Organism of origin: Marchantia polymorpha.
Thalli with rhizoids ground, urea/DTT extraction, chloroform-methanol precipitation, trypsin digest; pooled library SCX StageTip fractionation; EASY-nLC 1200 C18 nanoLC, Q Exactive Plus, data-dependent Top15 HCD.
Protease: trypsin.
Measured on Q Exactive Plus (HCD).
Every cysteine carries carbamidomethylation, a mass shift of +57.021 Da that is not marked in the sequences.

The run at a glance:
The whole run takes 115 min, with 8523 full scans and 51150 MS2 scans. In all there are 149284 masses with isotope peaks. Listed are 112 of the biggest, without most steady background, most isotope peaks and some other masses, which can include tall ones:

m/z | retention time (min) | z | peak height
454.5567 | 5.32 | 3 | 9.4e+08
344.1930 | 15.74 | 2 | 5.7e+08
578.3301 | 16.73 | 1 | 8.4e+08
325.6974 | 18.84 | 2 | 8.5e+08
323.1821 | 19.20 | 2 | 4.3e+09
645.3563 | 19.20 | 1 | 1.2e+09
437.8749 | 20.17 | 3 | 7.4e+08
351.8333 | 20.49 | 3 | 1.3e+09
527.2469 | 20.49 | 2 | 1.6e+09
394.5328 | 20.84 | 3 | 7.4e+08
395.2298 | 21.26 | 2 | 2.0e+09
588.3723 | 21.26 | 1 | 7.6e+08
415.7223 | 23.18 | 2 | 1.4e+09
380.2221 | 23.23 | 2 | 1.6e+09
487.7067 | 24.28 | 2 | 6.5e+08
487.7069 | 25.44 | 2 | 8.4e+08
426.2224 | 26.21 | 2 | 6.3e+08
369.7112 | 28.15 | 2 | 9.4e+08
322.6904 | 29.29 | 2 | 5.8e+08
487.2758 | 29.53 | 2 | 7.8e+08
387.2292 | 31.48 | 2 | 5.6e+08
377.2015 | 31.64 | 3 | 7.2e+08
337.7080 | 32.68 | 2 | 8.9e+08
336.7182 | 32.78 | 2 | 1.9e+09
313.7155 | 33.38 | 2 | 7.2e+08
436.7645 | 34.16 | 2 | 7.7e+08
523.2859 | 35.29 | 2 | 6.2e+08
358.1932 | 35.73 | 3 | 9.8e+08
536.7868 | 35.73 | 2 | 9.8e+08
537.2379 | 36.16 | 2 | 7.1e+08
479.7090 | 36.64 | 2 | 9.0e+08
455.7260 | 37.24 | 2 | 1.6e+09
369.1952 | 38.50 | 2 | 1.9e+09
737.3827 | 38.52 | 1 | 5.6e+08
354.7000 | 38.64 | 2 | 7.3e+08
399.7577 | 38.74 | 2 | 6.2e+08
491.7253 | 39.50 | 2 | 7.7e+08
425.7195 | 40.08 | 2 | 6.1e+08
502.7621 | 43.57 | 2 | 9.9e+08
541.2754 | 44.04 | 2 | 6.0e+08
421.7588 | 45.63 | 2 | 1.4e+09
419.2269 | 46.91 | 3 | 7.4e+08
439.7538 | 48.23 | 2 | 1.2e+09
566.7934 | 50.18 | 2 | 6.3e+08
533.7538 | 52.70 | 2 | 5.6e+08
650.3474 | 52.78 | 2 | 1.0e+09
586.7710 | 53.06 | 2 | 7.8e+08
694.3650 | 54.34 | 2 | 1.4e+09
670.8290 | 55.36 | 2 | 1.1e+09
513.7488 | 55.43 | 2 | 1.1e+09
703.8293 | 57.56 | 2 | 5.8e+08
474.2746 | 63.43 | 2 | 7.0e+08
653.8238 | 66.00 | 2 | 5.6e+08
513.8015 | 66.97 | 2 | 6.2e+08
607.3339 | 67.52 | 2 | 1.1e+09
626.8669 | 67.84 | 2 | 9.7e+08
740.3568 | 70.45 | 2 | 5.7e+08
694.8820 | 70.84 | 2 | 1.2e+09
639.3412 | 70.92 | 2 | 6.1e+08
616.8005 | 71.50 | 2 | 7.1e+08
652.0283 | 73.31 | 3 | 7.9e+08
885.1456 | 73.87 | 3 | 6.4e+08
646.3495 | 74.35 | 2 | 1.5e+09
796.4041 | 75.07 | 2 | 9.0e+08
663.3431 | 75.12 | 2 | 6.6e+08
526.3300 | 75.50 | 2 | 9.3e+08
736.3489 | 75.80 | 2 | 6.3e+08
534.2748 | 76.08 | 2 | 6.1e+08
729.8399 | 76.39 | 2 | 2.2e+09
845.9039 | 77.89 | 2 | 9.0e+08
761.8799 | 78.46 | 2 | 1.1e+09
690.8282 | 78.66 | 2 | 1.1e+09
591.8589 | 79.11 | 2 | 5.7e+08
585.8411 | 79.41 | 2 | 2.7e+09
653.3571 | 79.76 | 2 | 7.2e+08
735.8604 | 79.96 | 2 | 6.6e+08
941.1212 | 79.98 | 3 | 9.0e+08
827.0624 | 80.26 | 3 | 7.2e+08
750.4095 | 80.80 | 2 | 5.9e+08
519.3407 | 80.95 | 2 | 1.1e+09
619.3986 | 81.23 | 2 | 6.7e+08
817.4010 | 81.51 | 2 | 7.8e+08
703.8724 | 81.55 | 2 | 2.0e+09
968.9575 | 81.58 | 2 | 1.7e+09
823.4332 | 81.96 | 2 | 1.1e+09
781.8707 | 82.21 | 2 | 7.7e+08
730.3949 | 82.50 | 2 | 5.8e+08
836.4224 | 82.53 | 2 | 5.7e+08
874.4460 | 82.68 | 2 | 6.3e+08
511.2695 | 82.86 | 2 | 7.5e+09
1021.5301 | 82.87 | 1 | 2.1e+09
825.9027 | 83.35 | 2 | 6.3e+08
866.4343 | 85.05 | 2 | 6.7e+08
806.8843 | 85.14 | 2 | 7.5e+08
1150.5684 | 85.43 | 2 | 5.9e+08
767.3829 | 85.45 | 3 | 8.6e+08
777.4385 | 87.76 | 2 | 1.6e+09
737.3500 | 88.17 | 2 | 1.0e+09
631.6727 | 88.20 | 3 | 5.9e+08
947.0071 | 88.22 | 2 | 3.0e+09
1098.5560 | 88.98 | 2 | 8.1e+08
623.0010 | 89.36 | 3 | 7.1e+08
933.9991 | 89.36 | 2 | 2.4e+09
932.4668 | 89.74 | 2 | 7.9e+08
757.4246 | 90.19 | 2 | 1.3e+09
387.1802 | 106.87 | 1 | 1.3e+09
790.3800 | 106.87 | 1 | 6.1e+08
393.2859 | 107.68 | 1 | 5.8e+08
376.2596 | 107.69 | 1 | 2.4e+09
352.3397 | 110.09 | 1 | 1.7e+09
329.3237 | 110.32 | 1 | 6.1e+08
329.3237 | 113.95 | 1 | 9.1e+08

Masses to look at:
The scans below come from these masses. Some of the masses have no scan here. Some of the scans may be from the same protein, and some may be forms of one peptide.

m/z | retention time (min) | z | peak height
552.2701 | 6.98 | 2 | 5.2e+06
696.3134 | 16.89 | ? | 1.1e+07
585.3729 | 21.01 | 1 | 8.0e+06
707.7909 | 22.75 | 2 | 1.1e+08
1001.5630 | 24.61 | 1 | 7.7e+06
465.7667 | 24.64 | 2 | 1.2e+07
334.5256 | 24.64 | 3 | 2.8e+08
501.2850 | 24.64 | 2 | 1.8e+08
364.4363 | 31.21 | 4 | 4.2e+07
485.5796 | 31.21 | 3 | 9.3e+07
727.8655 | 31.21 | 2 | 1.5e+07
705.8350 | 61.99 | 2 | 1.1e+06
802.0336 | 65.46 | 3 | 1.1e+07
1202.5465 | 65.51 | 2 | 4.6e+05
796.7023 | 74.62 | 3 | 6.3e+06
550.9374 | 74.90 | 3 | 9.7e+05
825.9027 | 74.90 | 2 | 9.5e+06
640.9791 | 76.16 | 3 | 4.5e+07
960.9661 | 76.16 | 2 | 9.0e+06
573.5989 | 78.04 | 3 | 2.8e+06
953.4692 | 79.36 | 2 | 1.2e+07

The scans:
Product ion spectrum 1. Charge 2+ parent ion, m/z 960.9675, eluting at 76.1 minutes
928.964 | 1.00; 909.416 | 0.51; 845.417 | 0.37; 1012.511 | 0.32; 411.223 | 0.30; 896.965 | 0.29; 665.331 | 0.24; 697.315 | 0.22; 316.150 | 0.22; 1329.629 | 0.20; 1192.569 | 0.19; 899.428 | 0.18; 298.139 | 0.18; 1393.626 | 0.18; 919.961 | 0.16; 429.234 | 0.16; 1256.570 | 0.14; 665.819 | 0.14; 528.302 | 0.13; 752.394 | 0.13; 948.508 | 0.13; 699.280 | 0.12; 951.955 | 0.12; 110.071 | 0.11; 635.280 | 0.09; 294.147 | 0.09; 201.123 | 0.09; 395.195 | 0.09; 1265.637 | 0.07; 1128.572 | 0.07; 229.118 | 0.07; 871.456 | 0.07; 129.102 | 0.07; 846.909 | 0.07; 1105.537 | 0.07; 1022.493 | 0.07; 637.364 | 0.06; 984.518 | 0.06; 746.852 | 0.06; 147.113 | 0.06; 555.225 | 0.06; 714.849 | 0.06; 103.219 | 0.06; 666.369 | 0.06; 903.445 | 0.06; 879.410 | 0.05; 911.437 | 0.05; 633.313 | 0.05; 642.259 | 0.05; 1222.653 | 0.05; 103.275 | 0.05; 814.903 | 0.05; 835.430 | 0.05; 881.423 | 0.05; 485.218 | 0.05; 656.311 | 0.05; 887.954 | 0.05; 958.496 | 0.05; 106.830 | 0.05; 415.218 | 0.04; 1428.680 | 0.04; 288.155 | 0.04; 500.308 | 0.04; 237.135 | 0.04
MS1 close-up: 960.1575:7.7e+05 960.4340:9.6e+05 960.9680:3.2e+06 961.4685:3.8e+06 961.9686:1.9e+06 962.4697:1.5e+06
Assignment: DLSLVHSM(ox)IPLGSCTM(ox)K
Chance of being right: 99%
Source protein: Glycine cleavage system P protein (AXG93_1062s1130, A0A176W5Y8)
Fragment annotation:
110.07 → imm H
129.10 → y1-H2O+
147.11 → y1+
201.12 → a2+
229.12 → b2+
237.14 → internal VH
288.16 → a3+
294.15 → y2+
298.14 → b3-H2O+
316.15 → b3+
395.20 → y3+
411.22 → b4-H2O+
429.23 → b4+
485.22 → internal HSM(ox)I
500.31 → a5+
528.30 → b5+
555.23 → y4+
635.28 → y6-CH4SO+
642.26 → y5+
697.32 → y12++
699.28 → y6+
714.85 → y13-CH4SO++
746.85 → y13++
752.39 → b7+
835.43 → b8-CH4SO+
845.42 → y8-CH4SO+
846.91 → y15++
871.46 → y16-CH4SO++
881.42 → b8-H2O+
899.43 → b8+
903.45 → y16++
909.42 → y8+
928.96 → precursor-CH4SO++
948.51 → b9-CH4SO+
951.96 → precursor-H2O++
958.50 → y9-CH4SO+
984.52 → a9+
1012.51 → b9+
1022.49 → y9+
1105.54 → y10-CH4SO+
1192.57 → y11-CH4SO+
1222.65 → b11+
1256.57 → y11+
1329.63 → y12-CH4SO+
1393.63 → y12+

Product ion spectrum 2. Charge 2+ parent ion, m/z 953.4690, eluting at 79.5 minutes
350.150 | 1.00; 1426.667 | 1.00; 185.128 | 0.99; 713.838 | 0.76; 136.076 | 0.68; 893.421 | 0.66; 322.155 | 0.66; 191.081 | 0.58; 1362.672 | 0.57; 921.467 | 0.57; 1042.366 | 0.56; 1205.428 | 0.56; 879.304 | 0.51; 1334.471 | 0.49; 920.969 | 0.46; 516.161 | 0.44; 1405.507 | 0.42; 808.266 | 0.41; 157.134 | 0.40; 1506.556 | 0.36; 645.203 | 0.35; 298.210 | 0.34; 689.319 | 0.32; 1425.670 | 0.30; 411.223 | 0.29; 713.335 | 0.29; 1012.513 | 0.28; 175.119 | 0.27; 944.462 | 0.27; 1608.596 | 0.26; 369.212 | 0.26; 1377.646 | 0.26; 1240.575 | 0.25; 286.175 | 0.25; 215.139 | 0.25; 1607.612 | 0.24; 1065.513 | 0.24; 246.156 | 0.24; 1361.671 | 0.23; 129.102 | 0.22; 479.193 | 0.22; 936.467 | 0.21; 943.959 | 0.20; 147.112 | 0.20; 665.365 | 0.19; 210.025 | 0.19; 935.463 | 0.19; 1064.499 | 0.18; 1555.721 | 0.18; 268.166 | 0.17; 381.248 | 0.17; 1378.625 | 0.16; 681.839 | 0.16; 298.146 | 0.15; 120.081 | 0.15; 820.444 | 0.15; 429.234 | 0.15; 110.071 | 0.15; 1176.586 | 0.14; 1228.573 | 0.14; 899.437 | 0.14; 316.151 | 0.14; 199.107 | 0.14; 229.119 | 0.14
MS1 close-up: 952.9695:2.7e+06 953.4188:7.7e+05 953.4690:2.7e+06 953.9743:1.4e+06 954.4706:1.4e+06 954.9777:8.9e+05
Assignment: DLSLVHSM(ox)IPLGSCTMK at M+1
Chance of being right: 99%
Source protein: Glycine cleavage system P protein (AXG93_1062s1130, A0A176W5Y8)
Fragment annotation:
110.07 → imm H
129.10 → y1-H2O+
147.11 → y1+
229.12 → b2+
298.15 → b3-H2O+
316.15 → b3+
411.22 → b4-H2O+
429.23 → b4+
665.37 → b6+
689.32 → y12++
893.42 → y8+
899.44 → b8+
920.97 → precursor-CH4SO++
921.47 → precursor-CH4SO++ 13C
943.96 → precursor-H2O++
944.46 → precursor-NH3++
1012.51 → b9+
1240.58 → y11+
1377.65 → y12+

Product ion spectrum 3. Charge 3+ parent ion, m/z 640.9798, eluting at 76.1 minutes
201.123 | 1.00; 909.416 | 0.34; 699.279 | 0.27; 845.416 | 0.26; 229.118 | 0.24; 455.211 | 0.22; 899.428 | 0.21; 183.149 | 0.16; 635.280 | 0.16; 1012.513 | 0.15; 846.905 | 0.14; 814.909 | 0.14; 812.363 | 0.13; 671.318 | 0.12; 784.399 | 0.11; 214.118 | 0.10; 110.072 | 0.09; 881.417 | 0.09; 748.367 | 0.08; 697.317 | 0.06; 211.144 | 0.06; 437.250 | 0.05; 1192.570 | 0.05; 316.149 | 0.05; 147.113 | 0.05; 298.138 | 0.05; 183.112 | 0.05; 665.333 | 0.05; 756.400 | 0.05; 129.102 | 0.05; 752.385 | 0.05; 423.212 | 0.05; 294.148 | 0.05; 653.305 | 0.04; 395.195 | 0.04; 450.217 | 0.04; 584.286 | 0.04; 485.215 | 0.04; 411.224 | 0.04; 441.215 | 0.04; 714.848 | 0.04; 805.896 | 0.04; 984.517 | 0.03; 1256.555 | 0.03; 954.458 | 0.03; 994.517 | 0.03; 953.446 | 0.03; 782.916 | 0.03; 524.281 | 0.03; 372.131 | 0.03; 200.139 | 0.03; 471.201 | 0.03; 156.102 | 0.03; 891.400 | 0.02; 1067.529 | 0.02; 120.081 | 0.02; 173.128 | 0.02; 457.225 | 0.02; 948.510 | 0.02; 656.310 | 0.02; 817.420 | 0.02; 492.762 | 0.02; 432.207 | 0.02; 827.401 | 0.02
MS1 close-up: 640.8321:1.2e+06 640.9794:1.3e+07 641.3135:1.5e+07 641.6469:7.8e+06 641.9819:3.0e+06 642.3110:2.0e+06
The same neutral mass as scan 1, in a different charge state and at about the same time. Shared peaks include that scan's b9+, y1+, y2+, y3+, y6+, y8+, y12++ and y15++.
Assignment: DLSLVHSM(ox)IPLGSCTM(ox)K
Chance of being right: 99%
Source protein: Glycine cleavage system P protein (AXG93_1062s1130, A0A176W5Y8)
Fragment annotation:
110.07 → imm H
129.10 → y1-H2O+
147.11 → y1+
183.15 → internal IP-CO
201.12 → a2+
211.14 → internal IP
229.12 → b2+
294.15 → y2+
298.14 → b3-H2O+
316.15 → b3+
372.13 → internal HSM(ox)
395.20 → y3+
411.22 → b4-H2O+
423.21 → y8-CH4SO++
437.25 → internal SLVH
441.22 → b8-H2O++
450.22 → b8++
455.21 → y8++
471.20 → internal VHSM(ox)
485.22 → internal HSM(ox)I
635.28 → y6-CH4SO+
697.32 → y12++
699.28 → y6+
748.37 → y7-CH4SO+
752.39 → b7+
812.36 → y7+
814.91 → y15-CH4SO++
845.42 → y8-CH4SO+
846.91 → y15++
881.42 → b8-H2O+
891.40 → y8-H2O+
899.43 → b8+
909.42 → y8+
948.51 → b9-CH4SO+
984.52 → a9+
1012.51 → b9+
1192.57 → y11-CH4SO+

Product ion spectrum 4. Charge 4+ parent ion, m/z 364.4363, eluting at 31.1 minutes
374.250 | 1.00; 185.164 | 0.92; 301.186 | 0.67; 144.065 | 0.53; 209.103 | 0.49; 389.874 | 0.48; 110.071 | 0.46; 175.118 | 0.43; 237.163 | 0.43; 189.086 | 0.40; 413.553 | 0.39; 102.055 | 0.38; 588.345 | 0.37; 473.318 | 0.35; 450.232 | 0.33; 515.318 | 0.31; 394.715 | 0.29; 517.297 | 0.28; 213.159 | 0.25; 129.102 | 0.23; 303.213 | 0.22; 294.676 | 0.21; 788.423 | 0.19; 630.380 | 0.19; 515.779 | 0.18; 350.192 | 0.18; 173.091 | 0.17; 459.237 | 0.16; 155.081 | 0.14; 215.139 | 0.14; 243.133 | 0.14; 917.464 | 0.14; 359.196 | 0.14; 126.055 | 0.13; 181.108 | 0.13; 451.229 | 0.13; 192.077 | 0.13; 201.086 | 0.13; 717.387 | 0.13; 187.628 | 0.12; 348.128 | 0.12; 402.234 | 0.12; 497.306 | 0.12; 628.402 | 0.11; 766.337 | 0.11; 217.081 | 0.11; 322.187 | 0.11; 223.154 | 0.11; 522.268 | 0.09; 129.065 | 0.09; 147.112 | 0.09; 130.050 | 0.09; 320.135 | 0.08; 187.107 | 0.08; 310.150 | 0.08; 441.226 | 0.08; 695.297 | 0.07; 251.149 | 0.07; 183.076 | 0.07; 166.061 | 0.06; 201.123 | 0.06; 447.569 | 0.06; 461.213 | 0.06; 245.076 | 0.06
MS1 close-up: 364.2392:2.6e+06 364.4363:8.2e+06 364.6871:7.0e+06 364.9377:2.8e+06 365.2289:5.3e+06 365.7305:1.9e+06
Assignment: DTAHIEAEDVAKR
Chance of being right: 99%
Source protein: Glycine cleavage system P protein (AXG93_1062s1130, A0A176W5Y8)
Fragment annotation:
102.06 → imm E
110.07 → imm H
155.08 → internal TA-H2O
173.09 → internal TA
175.12 → y1+
181.11 → internal AH-CO
183.08 → internal EA-H2O
187.63 → y3++
189.09 → a2+
201.09 → internal EA
209.10 → internal AH
215.14 → internal IE-CO
217.08 → b2+
223.15 → internal HI-CO
237.16 → y4++
243.13 → internal IE
245.08 → internal ED
251.15 → internal HI
294.68 → y5++
303.21 → y2+
310.15 → internal TAH
322.19 → internal AHI
350.19 → y6-H2O++
359.20 → y6++
374.25 → y3+
389.87 → y10+++
394.72 → y7++
413.55 → y11+++
450.23 → y8-H2O++
451.23 → internal AHIE
459.24 → y8++
473.32 → y4+
515.78 → y9++
588.35 → y5+
717.39 → y6+
788.42 → y7+
917.46 → y8+

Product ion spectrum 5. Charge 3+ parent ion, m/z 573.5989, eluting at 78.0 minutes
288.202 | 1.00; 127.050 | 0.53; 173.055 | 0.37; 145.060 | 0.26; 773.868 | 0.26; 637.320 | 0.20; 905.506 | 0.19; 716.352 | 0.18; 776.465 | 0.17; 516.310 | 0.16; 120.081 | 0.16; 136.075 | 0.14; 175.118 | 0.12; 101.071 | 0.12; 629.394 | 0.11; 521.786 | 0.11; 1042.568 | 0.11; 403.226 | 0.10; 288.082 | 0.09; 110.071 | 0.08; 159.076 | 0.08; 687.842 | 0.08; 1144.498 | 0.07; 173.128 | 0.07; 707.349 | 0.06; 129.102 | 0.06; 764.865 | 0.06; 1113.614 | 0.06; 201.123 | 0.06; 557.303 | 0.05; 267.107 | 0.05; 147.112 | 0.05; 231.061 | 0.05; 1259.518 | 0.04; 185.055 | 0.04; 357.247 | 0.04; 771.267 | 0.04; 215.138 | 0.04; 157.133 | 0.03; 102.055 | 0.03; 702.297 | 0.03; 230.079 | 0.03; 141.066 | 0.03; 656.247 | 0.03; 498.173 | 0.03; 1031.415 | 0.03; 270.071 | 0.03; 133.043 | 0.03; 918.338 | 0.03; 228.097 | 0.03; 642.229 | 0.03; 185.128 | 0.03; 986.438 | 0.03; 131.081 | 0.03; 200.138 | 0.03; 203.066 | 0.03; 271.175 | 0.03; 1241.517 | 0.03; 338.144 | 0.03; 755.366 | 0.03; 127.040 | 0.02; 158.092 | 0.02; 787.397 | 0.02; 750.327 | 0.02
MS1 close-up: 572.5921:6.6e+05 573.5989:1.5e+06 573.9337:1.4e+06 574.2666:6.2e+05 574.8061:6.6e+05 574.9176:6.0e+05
Assignment: GDN(deam)GTCAHEFIIDLR
Chance of being right: 99%
Source protein: Glycine cleavage system P protein (AXG93_1062s1130, A0A176W5Y8)
Fragment annotation:
102.06 → imm E
110.07 → imm H
120.08 → imm F
131.08 → internal GT-CO
133.04 → imm C(cam)
141.07 → internal GT-H2O
145.06 → a2+
158.09 → y1-NH3+
159.08 → internal GT
173.06 → b2+
175.12 → y1+
203.07 → internal DN(deam)-CO
231.06 → internal DN(deam)
267.11 → internal HE
270.07 → b3-H2O+
271.18 → y2-NH3+
288.08 → b3+
288.20 → y2+
338.14 → internal AHE
403.23 → y3+
498.17 → internal CAHE
516.31 → y4+
521.79 → y8++
557.30 → y9++
629.39 → y5+
637.32 → y10++
687.84 → y11++
707.35 → y12-H2O++
716.35 → y12++
764.87 → y13-H2O++
773.87 → y13++
776.47 → y6+
905.51 → y7+
1042.57 → y8+

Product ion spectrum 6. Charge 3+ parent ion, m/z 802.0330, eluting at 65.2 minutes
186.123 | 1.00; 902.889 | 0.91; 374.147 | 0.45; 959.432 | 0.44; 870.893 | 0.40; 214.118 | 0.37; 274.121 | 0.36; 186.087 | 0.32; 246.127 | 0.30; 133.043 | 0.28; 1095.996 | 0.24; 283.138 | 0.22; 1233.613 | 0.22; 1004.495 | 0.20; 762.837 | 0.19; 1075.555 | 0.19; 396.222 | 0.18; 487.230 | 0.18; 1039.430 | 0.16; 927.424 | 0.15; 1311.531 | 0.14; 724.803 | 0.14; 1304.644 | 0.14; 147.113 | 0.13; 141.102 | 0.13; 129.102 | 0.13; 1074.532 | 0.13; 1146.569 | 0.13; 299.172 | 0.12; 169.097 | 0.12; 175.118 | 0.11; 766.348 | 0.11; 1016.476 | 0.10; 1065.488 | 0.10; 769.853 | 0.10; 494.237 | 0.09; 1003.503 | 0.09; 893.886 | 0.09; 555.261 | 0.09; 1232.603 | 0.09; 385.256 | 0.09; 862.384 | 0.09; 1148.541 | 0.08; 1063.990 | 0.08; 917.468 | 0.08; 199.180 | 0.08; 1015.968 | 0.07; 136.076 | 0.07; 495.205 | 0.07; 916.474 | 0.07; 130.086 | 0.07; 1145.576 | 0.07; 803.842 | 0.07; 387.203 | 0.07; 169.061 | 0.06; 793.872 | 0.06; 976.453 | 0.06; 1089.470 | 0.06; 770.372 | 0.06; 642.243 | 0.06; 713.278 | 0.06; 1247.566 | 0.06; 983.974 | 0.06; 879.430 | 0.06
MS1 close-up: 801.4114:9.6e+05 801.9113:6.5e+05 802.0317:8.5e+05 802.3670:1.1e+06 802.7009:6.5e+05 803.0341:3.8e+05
Assignment: NVCIIPTSAHGTNPASAAM(ox)CGMK
Chance of being right: 98%
Source protein: Glycine cleavage system P protein (AXG93_1062s1130, A0A176W5Y8)
Fragment annotation:
129.10 → y1-H2O+
130.09 → y1-NH3+
133.04 → imm C(cam)
141.10 → internal PA-CO
147.11 → y1+
169.10 → internal PA
186.12 → a2+
214.12 → b2+
246.13 → internal CI-CO
274.12 → internal CI
283.14 → internal NPA
374.15 → b3+
387.20 → internal CII
487.23 → b4+
494.24 → internal PTSAH
495.21 → y4+
642.24 → y5+
713.28 → y6+
724.80 → y14++
803.84 → y16++
870.89 → y18-CH4SO++
893.89 → y18-H2O++
902.89 → y18++
959.43 → y19++
983.97 → y20-CH4SO++
1015.97 → y20++
1016.48 → y20++ 13C
1039.43 → y10+
1063.99 → b21++
1075.56 → b10-H2O+
1096.00 → y21++
1233.61 → b12-H2O+
1311.53 → y13+

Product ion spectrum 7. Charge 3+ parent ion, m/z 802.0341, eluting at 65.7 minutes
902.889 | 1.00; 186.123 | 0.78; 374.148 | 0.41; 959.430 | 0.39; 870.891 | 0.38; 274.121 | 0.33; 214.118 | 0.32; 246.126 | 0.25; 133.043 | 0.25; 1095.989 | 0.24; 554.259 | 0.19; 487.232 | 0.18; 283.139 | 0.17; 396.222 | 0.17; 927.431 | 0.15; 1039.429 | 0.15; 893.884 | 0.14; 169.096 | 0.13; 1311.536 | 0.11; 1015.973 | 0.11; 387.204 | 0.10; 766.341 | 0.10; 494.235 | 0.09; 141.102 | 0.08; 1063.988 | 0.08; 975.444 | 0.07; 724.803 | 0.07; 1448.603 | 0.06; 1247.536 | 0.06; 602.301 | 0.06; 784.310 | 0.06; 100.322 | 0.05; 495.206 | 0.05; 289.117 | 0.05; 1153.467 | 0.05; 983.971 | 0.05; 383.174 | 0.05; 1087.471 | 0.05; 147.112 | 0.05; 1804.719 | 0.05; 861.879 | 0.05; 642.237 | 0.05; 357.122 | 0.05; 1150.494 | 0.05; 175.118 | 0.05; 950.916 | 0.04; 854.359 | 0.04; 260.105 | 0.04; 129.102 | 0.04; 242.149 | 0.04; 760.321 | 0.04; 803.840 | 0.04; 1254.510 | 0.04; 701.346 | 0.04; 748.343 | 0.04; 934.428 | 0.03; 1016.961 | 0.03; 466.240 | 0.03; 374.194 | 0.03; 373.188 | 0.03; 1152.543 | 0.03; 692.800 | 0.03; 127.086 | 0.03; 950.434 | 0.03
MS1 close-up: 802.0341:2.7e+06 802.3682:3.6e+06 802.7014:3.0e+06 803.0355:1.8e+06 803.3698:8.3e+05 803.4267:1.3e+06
The same precursor as scan 6. Shared peaks include that scan's y10+, y13+, y14++, y16++, y18++, y19++, y20++ and y21++.
Assignment: NVCIIPTSAHGTNPASAAM(ox)CGMK
Chance of being right: 98%
Source protein: Glycine cleavage system P protein (AXG93_1062s1130, A0A176W5Y8)
Fragment annotation:
129.10 → y1-H2O+
133.04 → imm C(cam)
141.10 → internal PA-CO
147.11 → y1+
169.10 → internal PA
186.12 → a2+
214.12 → b2+
246.13 → internal CI-CO
260.11 → internal VC
274.12 → internal CI
283.14 → internal NPA
357.12 → b3-NH3+
373.19 → internal VCI
374.15 → b3+
387.20 → internal CII
487.23 → b4+
494.24 → internal PTSAH
495.21 → y4+
642.24 → y5+
724.80 → y14++
760.32 → y15++
784.31 → y7+
803.84 → y16++
854.36 → y17++
870.89 → y18-CH4SO++
893.88 → y18-H2O++
902.89 → y18++
927.43 → y19-CH4SO++
950.43 → y19-H2O++
950.92 → y19-NH3++
959.43 → y19++
983.97 → y20-CH4SO++
1015.97 → y20++
1039.43 → y10+
1063.99 → y21-CH4SO++
1087.47 → y21-NH3++
1095.99 → y21++
1153.47 → y11+
1254.51 → y12+
1311.54 → y13+
1448.60 → y14+

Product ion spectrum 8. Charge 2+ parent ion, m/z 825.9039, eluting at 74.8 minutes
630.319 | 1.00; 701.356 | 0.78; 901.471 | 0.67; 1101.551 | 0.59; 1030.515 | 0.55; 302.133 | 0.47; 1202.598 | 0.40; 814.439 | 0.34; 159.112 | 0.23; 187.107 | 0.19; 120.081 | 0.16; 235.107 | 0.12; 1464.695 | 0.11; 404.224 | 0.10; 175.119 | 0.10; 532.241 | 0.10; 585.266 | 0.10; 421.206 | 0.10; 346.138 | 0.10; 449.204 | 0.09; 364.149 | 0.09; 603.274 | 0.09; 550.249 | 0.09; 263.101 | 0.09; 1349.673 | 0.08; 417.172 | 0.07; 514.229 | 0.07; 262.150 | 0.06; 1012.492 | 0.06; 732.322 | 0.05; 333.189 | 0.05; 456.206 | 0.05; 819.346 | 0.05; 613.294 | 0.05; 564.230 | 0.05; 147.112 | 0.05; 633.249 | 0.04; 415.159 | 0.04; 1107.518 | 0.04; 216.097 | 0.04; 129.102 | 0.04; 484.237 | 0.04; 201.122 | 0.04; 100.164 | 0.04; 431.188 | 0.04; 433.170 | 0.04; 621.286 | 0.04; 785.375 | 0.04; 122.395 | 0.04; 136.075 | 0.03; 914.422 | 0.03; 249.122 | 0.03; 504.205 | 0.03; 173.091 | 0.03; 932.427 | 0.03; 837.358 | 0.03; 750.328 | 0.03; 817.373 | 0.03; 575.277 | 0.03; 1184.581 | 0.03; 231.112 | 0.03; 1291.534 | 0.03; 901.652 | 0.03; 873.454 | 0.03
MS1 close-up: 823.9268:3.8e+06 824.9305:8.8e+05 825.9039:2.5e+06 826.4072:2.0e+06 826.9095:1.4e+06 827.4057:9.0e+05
Assignment: SVDFTAESLAPEAASR
Chance of being right: 99%
Source protein: Glycine cleavage system P protein (AXG93_1062s1130, A0A176W5Y8)
Fragment annotation:
120.08 → imm F
159.11 → a2+
173.09 → internal TA
175.12 → y1+
187.11 → b2+
201.12 → internal SL
231.11 → internal FT-H2O
235.11 → internal DF-CO
249.12 → internal FT
262.15 → y2+
263.10 → internal DF
302.13 → b3+
333.19 → y3+
346.14 → internal DFT-H2O
364.15 → internal DFT
404.22 → y4+
421.21 → a4+
431.19 → b4-H2O+
449.20 → b4+
456.21 → internal PEAAS
532.24 → b5-H2O+
550.25 → b5+
603.27 → b6-H2O+
613.29 → y6-NH3+
621.29 → b6+
630.32 → y6+
701.36 → y7+
732.32 → b7-H2O+
750.33 → b7+
814.44 → y8+
819.35 → b8-H2O+
837.36 → b8+
901.47 → y9+
932.43 → b9-H2O+
1030.52 → y10+
1101.55 → y11+
1184.58 → y12-H2O+
1202.60 → y12+
1349.67 → y13+
1464.70 → y14+

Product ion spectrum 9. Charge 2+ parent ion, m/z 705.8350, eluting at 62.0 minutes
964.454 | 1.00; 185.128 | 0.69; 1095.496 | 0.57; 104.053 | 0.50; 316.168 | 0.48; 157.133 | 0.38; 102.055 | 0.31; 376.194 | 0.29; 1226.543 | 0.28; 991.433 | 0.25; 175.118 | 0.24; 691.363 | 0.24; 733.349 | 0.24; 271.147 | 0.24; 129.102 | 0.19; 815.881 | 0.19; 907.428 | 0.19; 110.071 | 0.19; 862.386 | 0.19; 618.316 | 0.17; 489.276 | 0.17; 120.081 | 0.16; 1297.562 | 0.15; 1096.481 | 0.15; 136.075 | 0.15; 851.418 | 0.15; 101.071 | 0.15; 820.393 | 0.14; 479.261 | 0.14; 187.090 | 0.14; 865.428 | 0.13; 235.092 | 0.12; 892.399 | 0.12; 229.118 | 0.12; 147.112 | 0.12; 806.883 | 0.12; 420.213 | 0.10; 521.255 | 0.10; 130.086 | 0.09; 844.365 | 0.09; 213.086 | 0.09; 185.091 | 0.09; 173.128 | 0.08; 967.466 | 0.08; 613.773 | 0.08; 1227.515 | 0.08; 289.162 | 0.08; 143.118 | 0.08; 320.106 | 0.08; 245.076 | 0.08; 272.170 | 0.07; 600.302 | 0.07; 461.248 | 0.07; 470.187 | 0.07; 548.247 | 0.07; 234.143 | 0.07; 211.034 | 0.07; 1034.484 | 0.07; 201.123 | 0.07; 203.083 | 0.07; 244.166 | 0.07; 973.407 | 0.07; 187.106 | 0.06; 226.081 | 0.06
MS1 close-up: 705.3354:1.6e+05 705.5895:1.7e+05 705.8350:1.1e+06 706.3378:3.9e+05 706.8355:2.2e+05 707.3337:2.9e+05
Assignment: IAMMGSEGLTDASK
Chance of being right: 99%
Source protein: Glycine cleavage system P protein (AXG93_1062s1130, A0A176W5Y8)
Fragment annotation:
102.06 → imm E
104.05 → imm M
129.10 → y1-H2O+
130.09 → y1-NH3+
147.11 → y1+
157.13 → a2+
185.13 → b2+
203.08 → internal AM
234.14 → y2+
316.17 → b3+
320.11 → internal MMG
420.21 → y4+
521.26 → y5+
548.25 → y11++
613.77 → y12++
691.36 → y7+
820.39 → y8+
907.43 → y9+
964.45 → y10+
1095.50 → y11+
1226.54 → y12+
1297.56 → y13+

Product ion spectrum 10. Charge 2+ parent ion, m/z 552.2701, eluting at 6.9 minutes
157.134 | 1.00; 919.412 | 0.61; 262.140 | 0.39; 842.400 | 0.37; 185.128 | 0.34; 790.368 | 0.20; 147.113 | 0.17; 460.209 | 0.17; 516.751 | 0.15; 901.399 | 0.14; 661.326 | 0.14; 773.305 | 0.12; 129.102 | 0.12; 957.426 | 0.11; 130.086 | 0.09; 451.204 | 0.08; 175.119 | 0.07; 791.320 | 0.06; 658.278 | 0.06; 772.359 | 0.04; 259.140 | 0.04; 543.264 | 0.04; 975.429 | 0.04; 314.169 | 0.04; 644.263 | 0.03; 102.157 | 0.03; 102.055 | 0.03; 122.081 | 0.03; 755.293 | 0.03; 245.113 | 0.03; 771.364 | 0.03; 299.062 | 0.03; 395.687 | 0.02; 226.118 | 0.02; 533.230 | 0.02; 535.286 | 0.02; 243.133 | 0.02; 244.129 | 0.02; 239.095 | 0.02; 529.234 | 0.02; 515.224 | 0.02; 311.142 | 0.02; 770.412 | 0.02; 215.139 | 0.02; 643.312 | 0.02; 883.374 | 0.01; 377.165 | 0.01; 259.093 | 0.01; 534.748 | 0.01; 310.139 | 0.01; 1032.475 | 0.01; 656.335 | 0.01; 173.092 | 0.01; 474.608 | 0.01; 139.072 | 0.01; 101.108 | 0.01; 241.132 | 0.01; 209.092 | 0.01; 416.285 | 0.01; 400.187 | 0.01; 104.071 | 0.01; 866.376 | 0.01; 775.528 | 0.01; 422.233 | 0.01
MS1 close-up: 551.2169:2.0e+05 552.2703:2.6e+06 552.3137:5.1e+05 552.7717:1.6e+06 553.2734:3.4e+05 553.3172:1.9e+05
Assignment: AIEEGRADDK
Chance of being right: 99%
Source protein: Glycine cleavage system P protein (AXG93_1062s1130, A0A176W5Y8)
Fragment annotation:
101.11 → imm K
102.06 → imm E
129.10 → y1-H2O+
130.09 → y1-NH3+
147.11 → y1+
157.13 → a2+
185.13 → b2+
215.14 → internal IE-CO
243.13 → internal IE
244.13 → y2-H2O+
245.11 → y2-NH3+
259.09 → internal EE
262.14 → y2+
314.17 → b3+
377.17 → y3+
395.69 → y7++
451.20 → y8-H2O++
460.21 → y8++
516.75 → y9++
543.26 → precursor-H2O++
643.31 → y6-H2O+
656.34 → b6+
661.33 → y6+
772.36 → y7-H2O+
790.37 → y7+
842.40 → b8+
901.40 → y8-H2O+
919.41 → y8+
957.43 → b9+

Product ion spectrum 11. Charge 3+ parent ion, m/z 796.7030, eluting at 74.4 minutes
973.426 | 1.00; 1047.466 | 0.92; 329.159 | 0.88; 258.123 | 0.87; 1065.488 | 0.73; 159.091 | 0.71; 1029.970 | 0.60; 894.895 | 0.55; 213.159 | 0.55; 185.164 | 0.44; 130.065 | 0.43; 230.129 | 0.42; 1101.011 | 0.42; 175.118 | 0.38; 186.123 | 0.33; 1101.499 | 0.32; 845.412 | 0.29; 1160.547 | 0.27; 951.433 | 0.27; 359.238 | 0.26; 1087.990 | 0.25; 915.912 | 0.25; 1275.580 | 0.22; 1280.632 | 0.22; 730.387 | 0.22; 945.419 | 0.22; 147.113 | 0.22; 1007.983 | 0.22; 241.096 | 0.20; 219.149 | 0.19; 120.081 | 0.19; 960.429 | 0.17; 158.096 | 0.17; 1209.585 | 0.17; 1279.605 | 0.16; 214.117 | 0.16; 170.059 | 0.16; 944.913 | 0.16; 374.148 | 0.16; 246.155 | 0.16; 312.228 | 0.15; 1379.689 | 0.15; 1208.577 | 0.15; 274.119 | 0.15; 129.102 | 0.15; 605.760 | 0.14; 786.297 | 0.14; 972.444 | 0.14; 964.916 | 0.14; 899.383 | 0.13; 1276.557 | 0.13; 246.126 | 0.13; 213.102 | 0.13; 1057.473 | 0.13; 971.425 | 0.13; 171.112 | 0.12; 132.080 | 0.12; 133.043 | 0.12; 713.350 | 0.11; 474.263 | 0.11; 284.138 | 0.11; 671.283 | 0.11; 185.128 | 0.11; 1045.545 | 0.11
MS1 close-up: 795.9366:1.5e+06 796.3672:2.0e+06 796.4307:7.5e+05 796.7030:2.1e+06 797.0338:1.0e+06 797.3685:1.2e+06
Against scan 6, the neutral mass is about 15.99 Da lighter. The peaks in common include scan 6's b2+, b3+ and y1+. Moved by the same mass, divided by the ion's charge: that scan's y18++ to 894.90, y19++ to 951.43, y20++ to 1007.98, y21++ to 1087.99.
Assignment: NVCIIPTSAHGTNPASAAMCGMK
Chance of being right: 60%
Source protein: Glycine cleavage system P protein (AXG93_1062s1130, A0A176W5Y8), if the peptide is right
Fragment annotation:
129.10 → y1-H2O+
133.04 → imm C(cam)
147.11 → y1+
186.12 → a2+
214.12 → b2+
374.15 → b3+
894.90 → y18++
951.43 → y19++
1007.98 → y20++
1047.47 → b21-NH3++
1087.99 → y21++

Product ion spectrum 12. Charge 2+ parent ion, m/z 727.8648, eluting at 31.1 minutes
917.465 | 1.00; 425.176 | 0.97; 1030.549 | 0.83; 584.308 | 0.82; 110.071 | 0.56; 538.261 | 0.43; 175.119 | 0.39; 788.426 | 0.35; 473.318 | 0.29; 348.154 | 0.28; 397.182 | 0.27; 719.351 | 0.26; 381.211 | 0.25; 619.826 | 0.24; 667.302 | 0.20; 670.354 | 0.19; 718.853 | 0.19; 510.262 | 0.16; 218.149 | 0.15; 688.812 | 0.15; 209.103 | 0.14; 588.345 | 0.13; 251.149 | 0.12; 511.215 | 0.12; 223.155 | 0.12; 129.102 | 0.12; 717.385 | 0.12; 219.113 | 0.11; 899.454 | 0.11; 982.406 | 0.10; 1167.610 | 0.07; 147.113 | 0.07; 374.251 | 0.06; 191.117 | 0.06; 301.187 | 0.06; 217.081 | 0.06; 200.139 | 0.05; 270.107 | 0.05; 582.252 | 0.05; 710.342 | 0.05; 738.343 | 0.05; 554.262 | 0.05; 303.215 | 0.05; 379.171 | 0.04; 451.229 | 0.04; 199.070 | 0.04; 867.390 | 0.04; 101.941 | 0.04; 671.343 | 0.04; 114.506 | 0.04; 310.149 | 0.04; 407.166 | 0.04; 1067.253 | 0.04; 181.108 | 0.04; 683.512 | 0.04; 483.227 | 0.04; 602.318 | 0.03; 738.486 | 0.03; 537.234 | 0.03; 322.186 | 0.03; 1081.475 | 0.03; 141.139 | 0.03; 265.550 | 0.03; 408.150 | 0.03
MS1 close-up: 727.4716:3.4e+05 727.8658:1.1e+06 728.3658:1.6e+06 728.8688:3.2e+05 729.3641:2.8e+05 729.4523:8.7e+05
The same neutral mass as scan 4, in a different charge state and at about the same time. Recurring here: that scan's y1+, y2+, y3+, y4+, y5+, y6+, y7+ and y8+.
Assignment: DTAHIEAEDVAKR
Chance of being right: 99%
Source protein: Glycine cleavage system P protein (AXG93_1062s1130, A0A176W5Y8)
Fragment annotation:
110.07 → imm H
175.12 → y1+
181.11 → internal AH-CO
199.07 → b2-H2O+
200.14 → internal AK
209.10 → internal AH
217.08 → b2+
223.16 → internal HI-CO
251.15 → internal HI
270.11 → b3-H2O+
303.22 → y2+
310.15 → internal TAH
322.19 → internal AHI
374.25 → y3+
397.18 → a4+
407.17 → b4-H2O+
425.18 → b4+
451.23 → internal AHIE
473.32 → y4+
510.26 → a5+
538.26 → b5+
584.31 → y10++
588.35 → y5+
619.83 → y11++
667.30 → b6+
670.35 → y12++
710.34 → a7+
717.39 → y6+
718.85 → precursor-H2O++
719.35 → precursor-NH3++
738.34 → b7+
788.43 → y7+
867.39 → b8+
899.45 → y8-H2O+
917.47 → y8+
982.41 → b9+
1030.55 → y9+
1081.48 → b10+
1167.61 → y10+

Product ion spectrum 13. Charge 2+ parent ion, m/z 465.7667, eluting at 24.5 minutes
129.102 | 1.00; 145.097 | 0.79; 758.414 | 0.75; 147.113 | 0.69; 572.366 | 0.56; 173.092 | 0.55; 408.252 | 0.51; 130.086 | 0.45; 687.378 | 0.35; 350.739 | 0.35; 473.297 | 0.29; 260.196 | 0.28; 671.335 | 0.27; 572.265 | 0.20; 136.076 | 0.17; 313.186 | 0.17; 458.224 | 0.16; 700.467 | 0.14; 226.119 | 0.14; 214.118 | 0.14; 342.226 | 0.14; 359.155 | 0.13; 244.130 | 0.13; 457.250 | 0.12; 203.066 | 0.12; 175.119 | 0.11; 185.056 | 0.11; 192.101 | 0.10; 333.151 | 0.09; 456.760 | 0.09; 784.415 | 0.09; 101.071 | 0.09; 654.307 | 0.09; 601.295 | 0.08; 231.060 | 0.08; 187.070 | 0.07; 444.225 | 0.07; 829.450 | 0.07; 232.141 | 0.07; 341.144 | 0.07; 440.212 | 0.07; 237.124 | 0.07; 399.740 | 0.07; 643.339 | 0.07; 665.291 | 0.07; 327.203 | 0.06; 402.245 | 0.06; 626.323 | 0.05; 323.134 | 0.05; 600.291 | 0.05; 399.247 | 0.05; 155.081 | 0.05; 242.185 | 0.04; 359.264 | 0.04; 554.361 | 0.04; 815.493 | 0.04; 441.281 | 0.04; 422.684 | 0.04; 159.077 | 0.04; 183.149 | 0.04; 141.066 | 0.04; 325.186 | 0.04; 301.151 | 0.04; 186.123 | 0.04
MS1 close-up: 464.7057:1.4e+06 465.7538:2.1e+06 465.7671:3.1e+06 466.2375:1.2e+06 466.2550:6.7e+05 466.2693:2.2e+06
Assignment: DDKVNVLK
Chance of being right: 99%
Source protein: Glycine cleavage system P protein (AXG93_1062s1130, A0A176W5Y8)
Fragment annotation:
129.10 → y1-H2O+
130.09 → y1-NH3+
147.11 → y1+
186.12 → internal VN-CO
203.07 → a2+
214.12 → internal VN
231.06 → b2+
242.19 → y2-H2O+
244.13 → internal DK
260.20 → y2+
313.19 → internal VNV
327.20 → internal NVL
341.14 → b3-H2O+
342.23 → y6-NH3++
350.74 → y6++
359.16 → b3+
359.26 → y3+
399.25 → y7-H2O++
399.74 → y7-NH3++
408.25 → y7++
440.21 → b4-H2O+
441.28 → internal KVNV
456.76 → precursor-H2O++
457.25 → precursor-NH3++
458.22 → b4+
572.27 → b5+
643.34 → a6+
654.31 → b6-NH3+
671.34 → b6+
700.47 → y6+
784.42 → b7+
815.49 → y7+

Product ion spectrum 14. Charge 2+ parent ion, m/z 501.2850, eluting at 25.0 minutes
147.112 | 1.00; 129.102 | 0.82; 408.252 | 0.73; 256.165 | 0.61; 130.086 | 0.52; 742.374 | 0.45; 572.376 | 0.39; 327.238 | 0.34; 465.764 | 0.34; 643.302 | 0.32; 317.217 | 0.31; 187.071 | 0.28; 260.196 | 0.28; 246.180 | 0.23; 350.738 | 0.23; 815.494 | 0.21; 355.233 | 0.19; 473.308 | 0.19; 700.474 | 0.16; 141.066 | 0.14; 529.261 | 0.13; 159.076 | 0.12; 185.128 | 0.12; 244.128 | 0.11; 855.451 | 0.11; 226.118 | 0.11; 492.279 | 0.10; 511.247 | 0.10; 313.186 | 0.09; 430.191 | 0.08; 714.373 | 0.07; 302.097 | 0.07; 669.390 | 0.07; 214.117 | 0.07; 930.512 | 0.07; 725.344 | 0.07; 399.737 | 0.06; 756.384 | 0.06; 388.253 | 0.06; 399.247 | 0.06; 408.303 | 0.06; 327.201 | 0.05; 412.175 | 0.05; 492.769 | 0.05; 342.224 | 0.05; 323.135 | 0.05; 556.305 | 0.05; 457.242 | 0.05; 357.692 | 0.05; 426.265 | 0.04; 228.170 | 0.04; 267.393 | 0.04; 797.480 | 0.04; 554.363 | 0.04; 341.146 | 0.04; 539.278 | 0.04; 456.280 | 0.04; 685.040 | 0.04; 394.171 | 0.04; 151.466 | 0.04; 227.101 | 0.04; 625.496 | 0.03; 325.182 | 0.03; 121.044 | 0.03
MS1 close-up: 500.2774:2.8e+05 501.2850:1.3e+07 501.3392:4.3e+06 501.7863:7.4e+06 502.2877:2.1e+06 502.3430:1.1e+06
Compared with scan 13, this peptide measures about 71.04 Da heavier. The two peak together, so the shorter may have broken off the longer in the ion source. Recurring here: that scan's y1+, y2+, y6+, y6++, y7+ and y7++. Moved by the same mass: scan 13's b2+ to 302.10 (b3+ here), b3+ to 430.19 (b4+ here), b4+ to 529.26 (b5+ here), b5+ to 643.30 (b6+ here), b6+ to 742.37 (b7+ here).
Assignment: ADDKVNVLK
Chance of being right: 99%
Source protein: Glycine cleavage system P protein (AXG93_1062s1130, A0A176W5Y8)
Fragment annotation:
129.10 → y1-H2O+
130.09 → y1-NH3+
147.11 → y1+
159.08 → a2+
187.07 → b2+
214.12 → internal VN
228.17 → internal KV
244.13 → internal DK
260.20 → y2+
302.10 → b3+
313.19 → internal VNV
327.20 → internal NVL
342.22 → y6-NH3++
350.74 → y6++
399.25 → y7-H2O++
399.74 → y7-NH3++
408.25 → y7++
430.19 → b4+
456.28 → y4-NH3+
457.24 → internal DKVN
465.76 → y8++
473.31 → y4+
492.28 → precursor-H2O++
492.77 → precursor-NH3++
511.25 → b5-H2O+
529.26 → b5+
572.38 → y5+
643.30 → b6+
700.47 → y6+
714.37 → a7+
725.34 → b7-NH3+
742.37 → b7+
797.48 → y7-H2O+
815.49 → y7+
855.45 → b8+
930.51 → y8+

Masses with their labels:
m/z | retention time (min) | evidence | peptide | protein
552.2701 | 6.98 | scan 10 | AIEEGRADDK | Glycine cleavage system P protein (A0A176W5Y8)
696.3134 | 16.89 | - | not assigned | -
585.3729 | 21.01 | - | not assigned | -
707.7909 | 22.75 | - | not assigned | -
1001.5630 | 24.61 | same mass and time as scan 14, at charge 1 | ADDKVNVLK | Glycine cleavage system P protein (A0A176W5Y8)
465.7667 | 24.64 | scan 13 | DDKVNVLK | Glycine cleavage system P protein (A0A176W5Y8)
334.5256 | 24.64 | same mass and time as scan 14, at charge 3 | ADDKVNVLK | Glycine cleavage system P protein (A0A176W5Y8)
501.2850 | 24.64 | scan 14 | ADDKVNVLK | Glycine cleavage system P protein (A0A176W5Y8)
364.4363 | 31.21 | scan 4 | DTAHIEAEDVAKR | Glycine cleavage system P protein (A0A176W5Y8)
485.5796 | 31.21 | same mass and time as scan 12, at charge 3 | DTAHIEAEDVAKR | Glycine cleavage system P protein (A0A176W5Y8)
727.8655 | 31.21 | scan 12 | DTAHIEAEDVAKR | Glycine cleavage system P protein (A0A176W5Y8)
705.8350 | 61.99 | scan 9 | IAMMGSEGLTDASK | Glycine cleavage system P protein (A0A176W5Y8)
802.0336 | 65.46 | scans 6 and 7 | NVCIIPTSAHGTNPASAAM(ox)CGMK | Glycine cleavage system P protein (A0A176W5Y8)
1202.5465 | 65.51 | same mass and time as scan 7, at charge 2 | NVCIIPTSAHGTNPASAAM(ox)CGMK | Glycine cleavage system P protein (A0A176W5Y8)
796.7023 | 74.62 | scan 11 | NVCIIPTSAHGTNPASAAMCGMK (uncertain) | Glycine cleavage system P protein (A0A176W5Y8), if the peptide is right
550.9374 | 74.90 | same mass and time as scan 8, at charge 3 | SVDFTAESLAPEAASR | Glycine cleavage system P protein (A0A176W5Y8)
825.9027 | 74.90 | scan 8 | SVDFTAESLAPEAASR | Glycine cleavage system P protein (A0A176W5Y8)
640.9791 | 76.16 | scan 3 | DLSLVHSM(ox)IPLGSCTM(ox)K | Glycine cleavage system P protein (A0A176W5Y8)
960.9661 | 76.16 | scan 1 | DLSLVHSM(ox)IPLGSCTM(ox)K | Glycine cleavage system P protein (A0A176W5Y8)
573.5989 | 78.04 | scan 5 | GDN(deam)GTCAHEFIIDLR | Glycine cleavage system P protein (A0A176W5Y8)
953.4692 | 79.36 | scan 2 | DLSLVHSM(ox)IPLGSCTMK at M+1 | Glycine cleavage system P protein (A0A176W5Y8)

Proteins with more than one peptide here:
- Scans 1, 2, 3, 4, 5, 6, 7, 8, 9, 10, 12, 13 and 14: 9 peptides of Glycine cleavage system P protein (AXG93_1062s1130, A0A176W5Y8). These scans cover residues 519-534, 571-587, 668-690, 847-860, 883-897, 901-913 and 961-975 of its 1043 residues. Scan 11 may belong here too.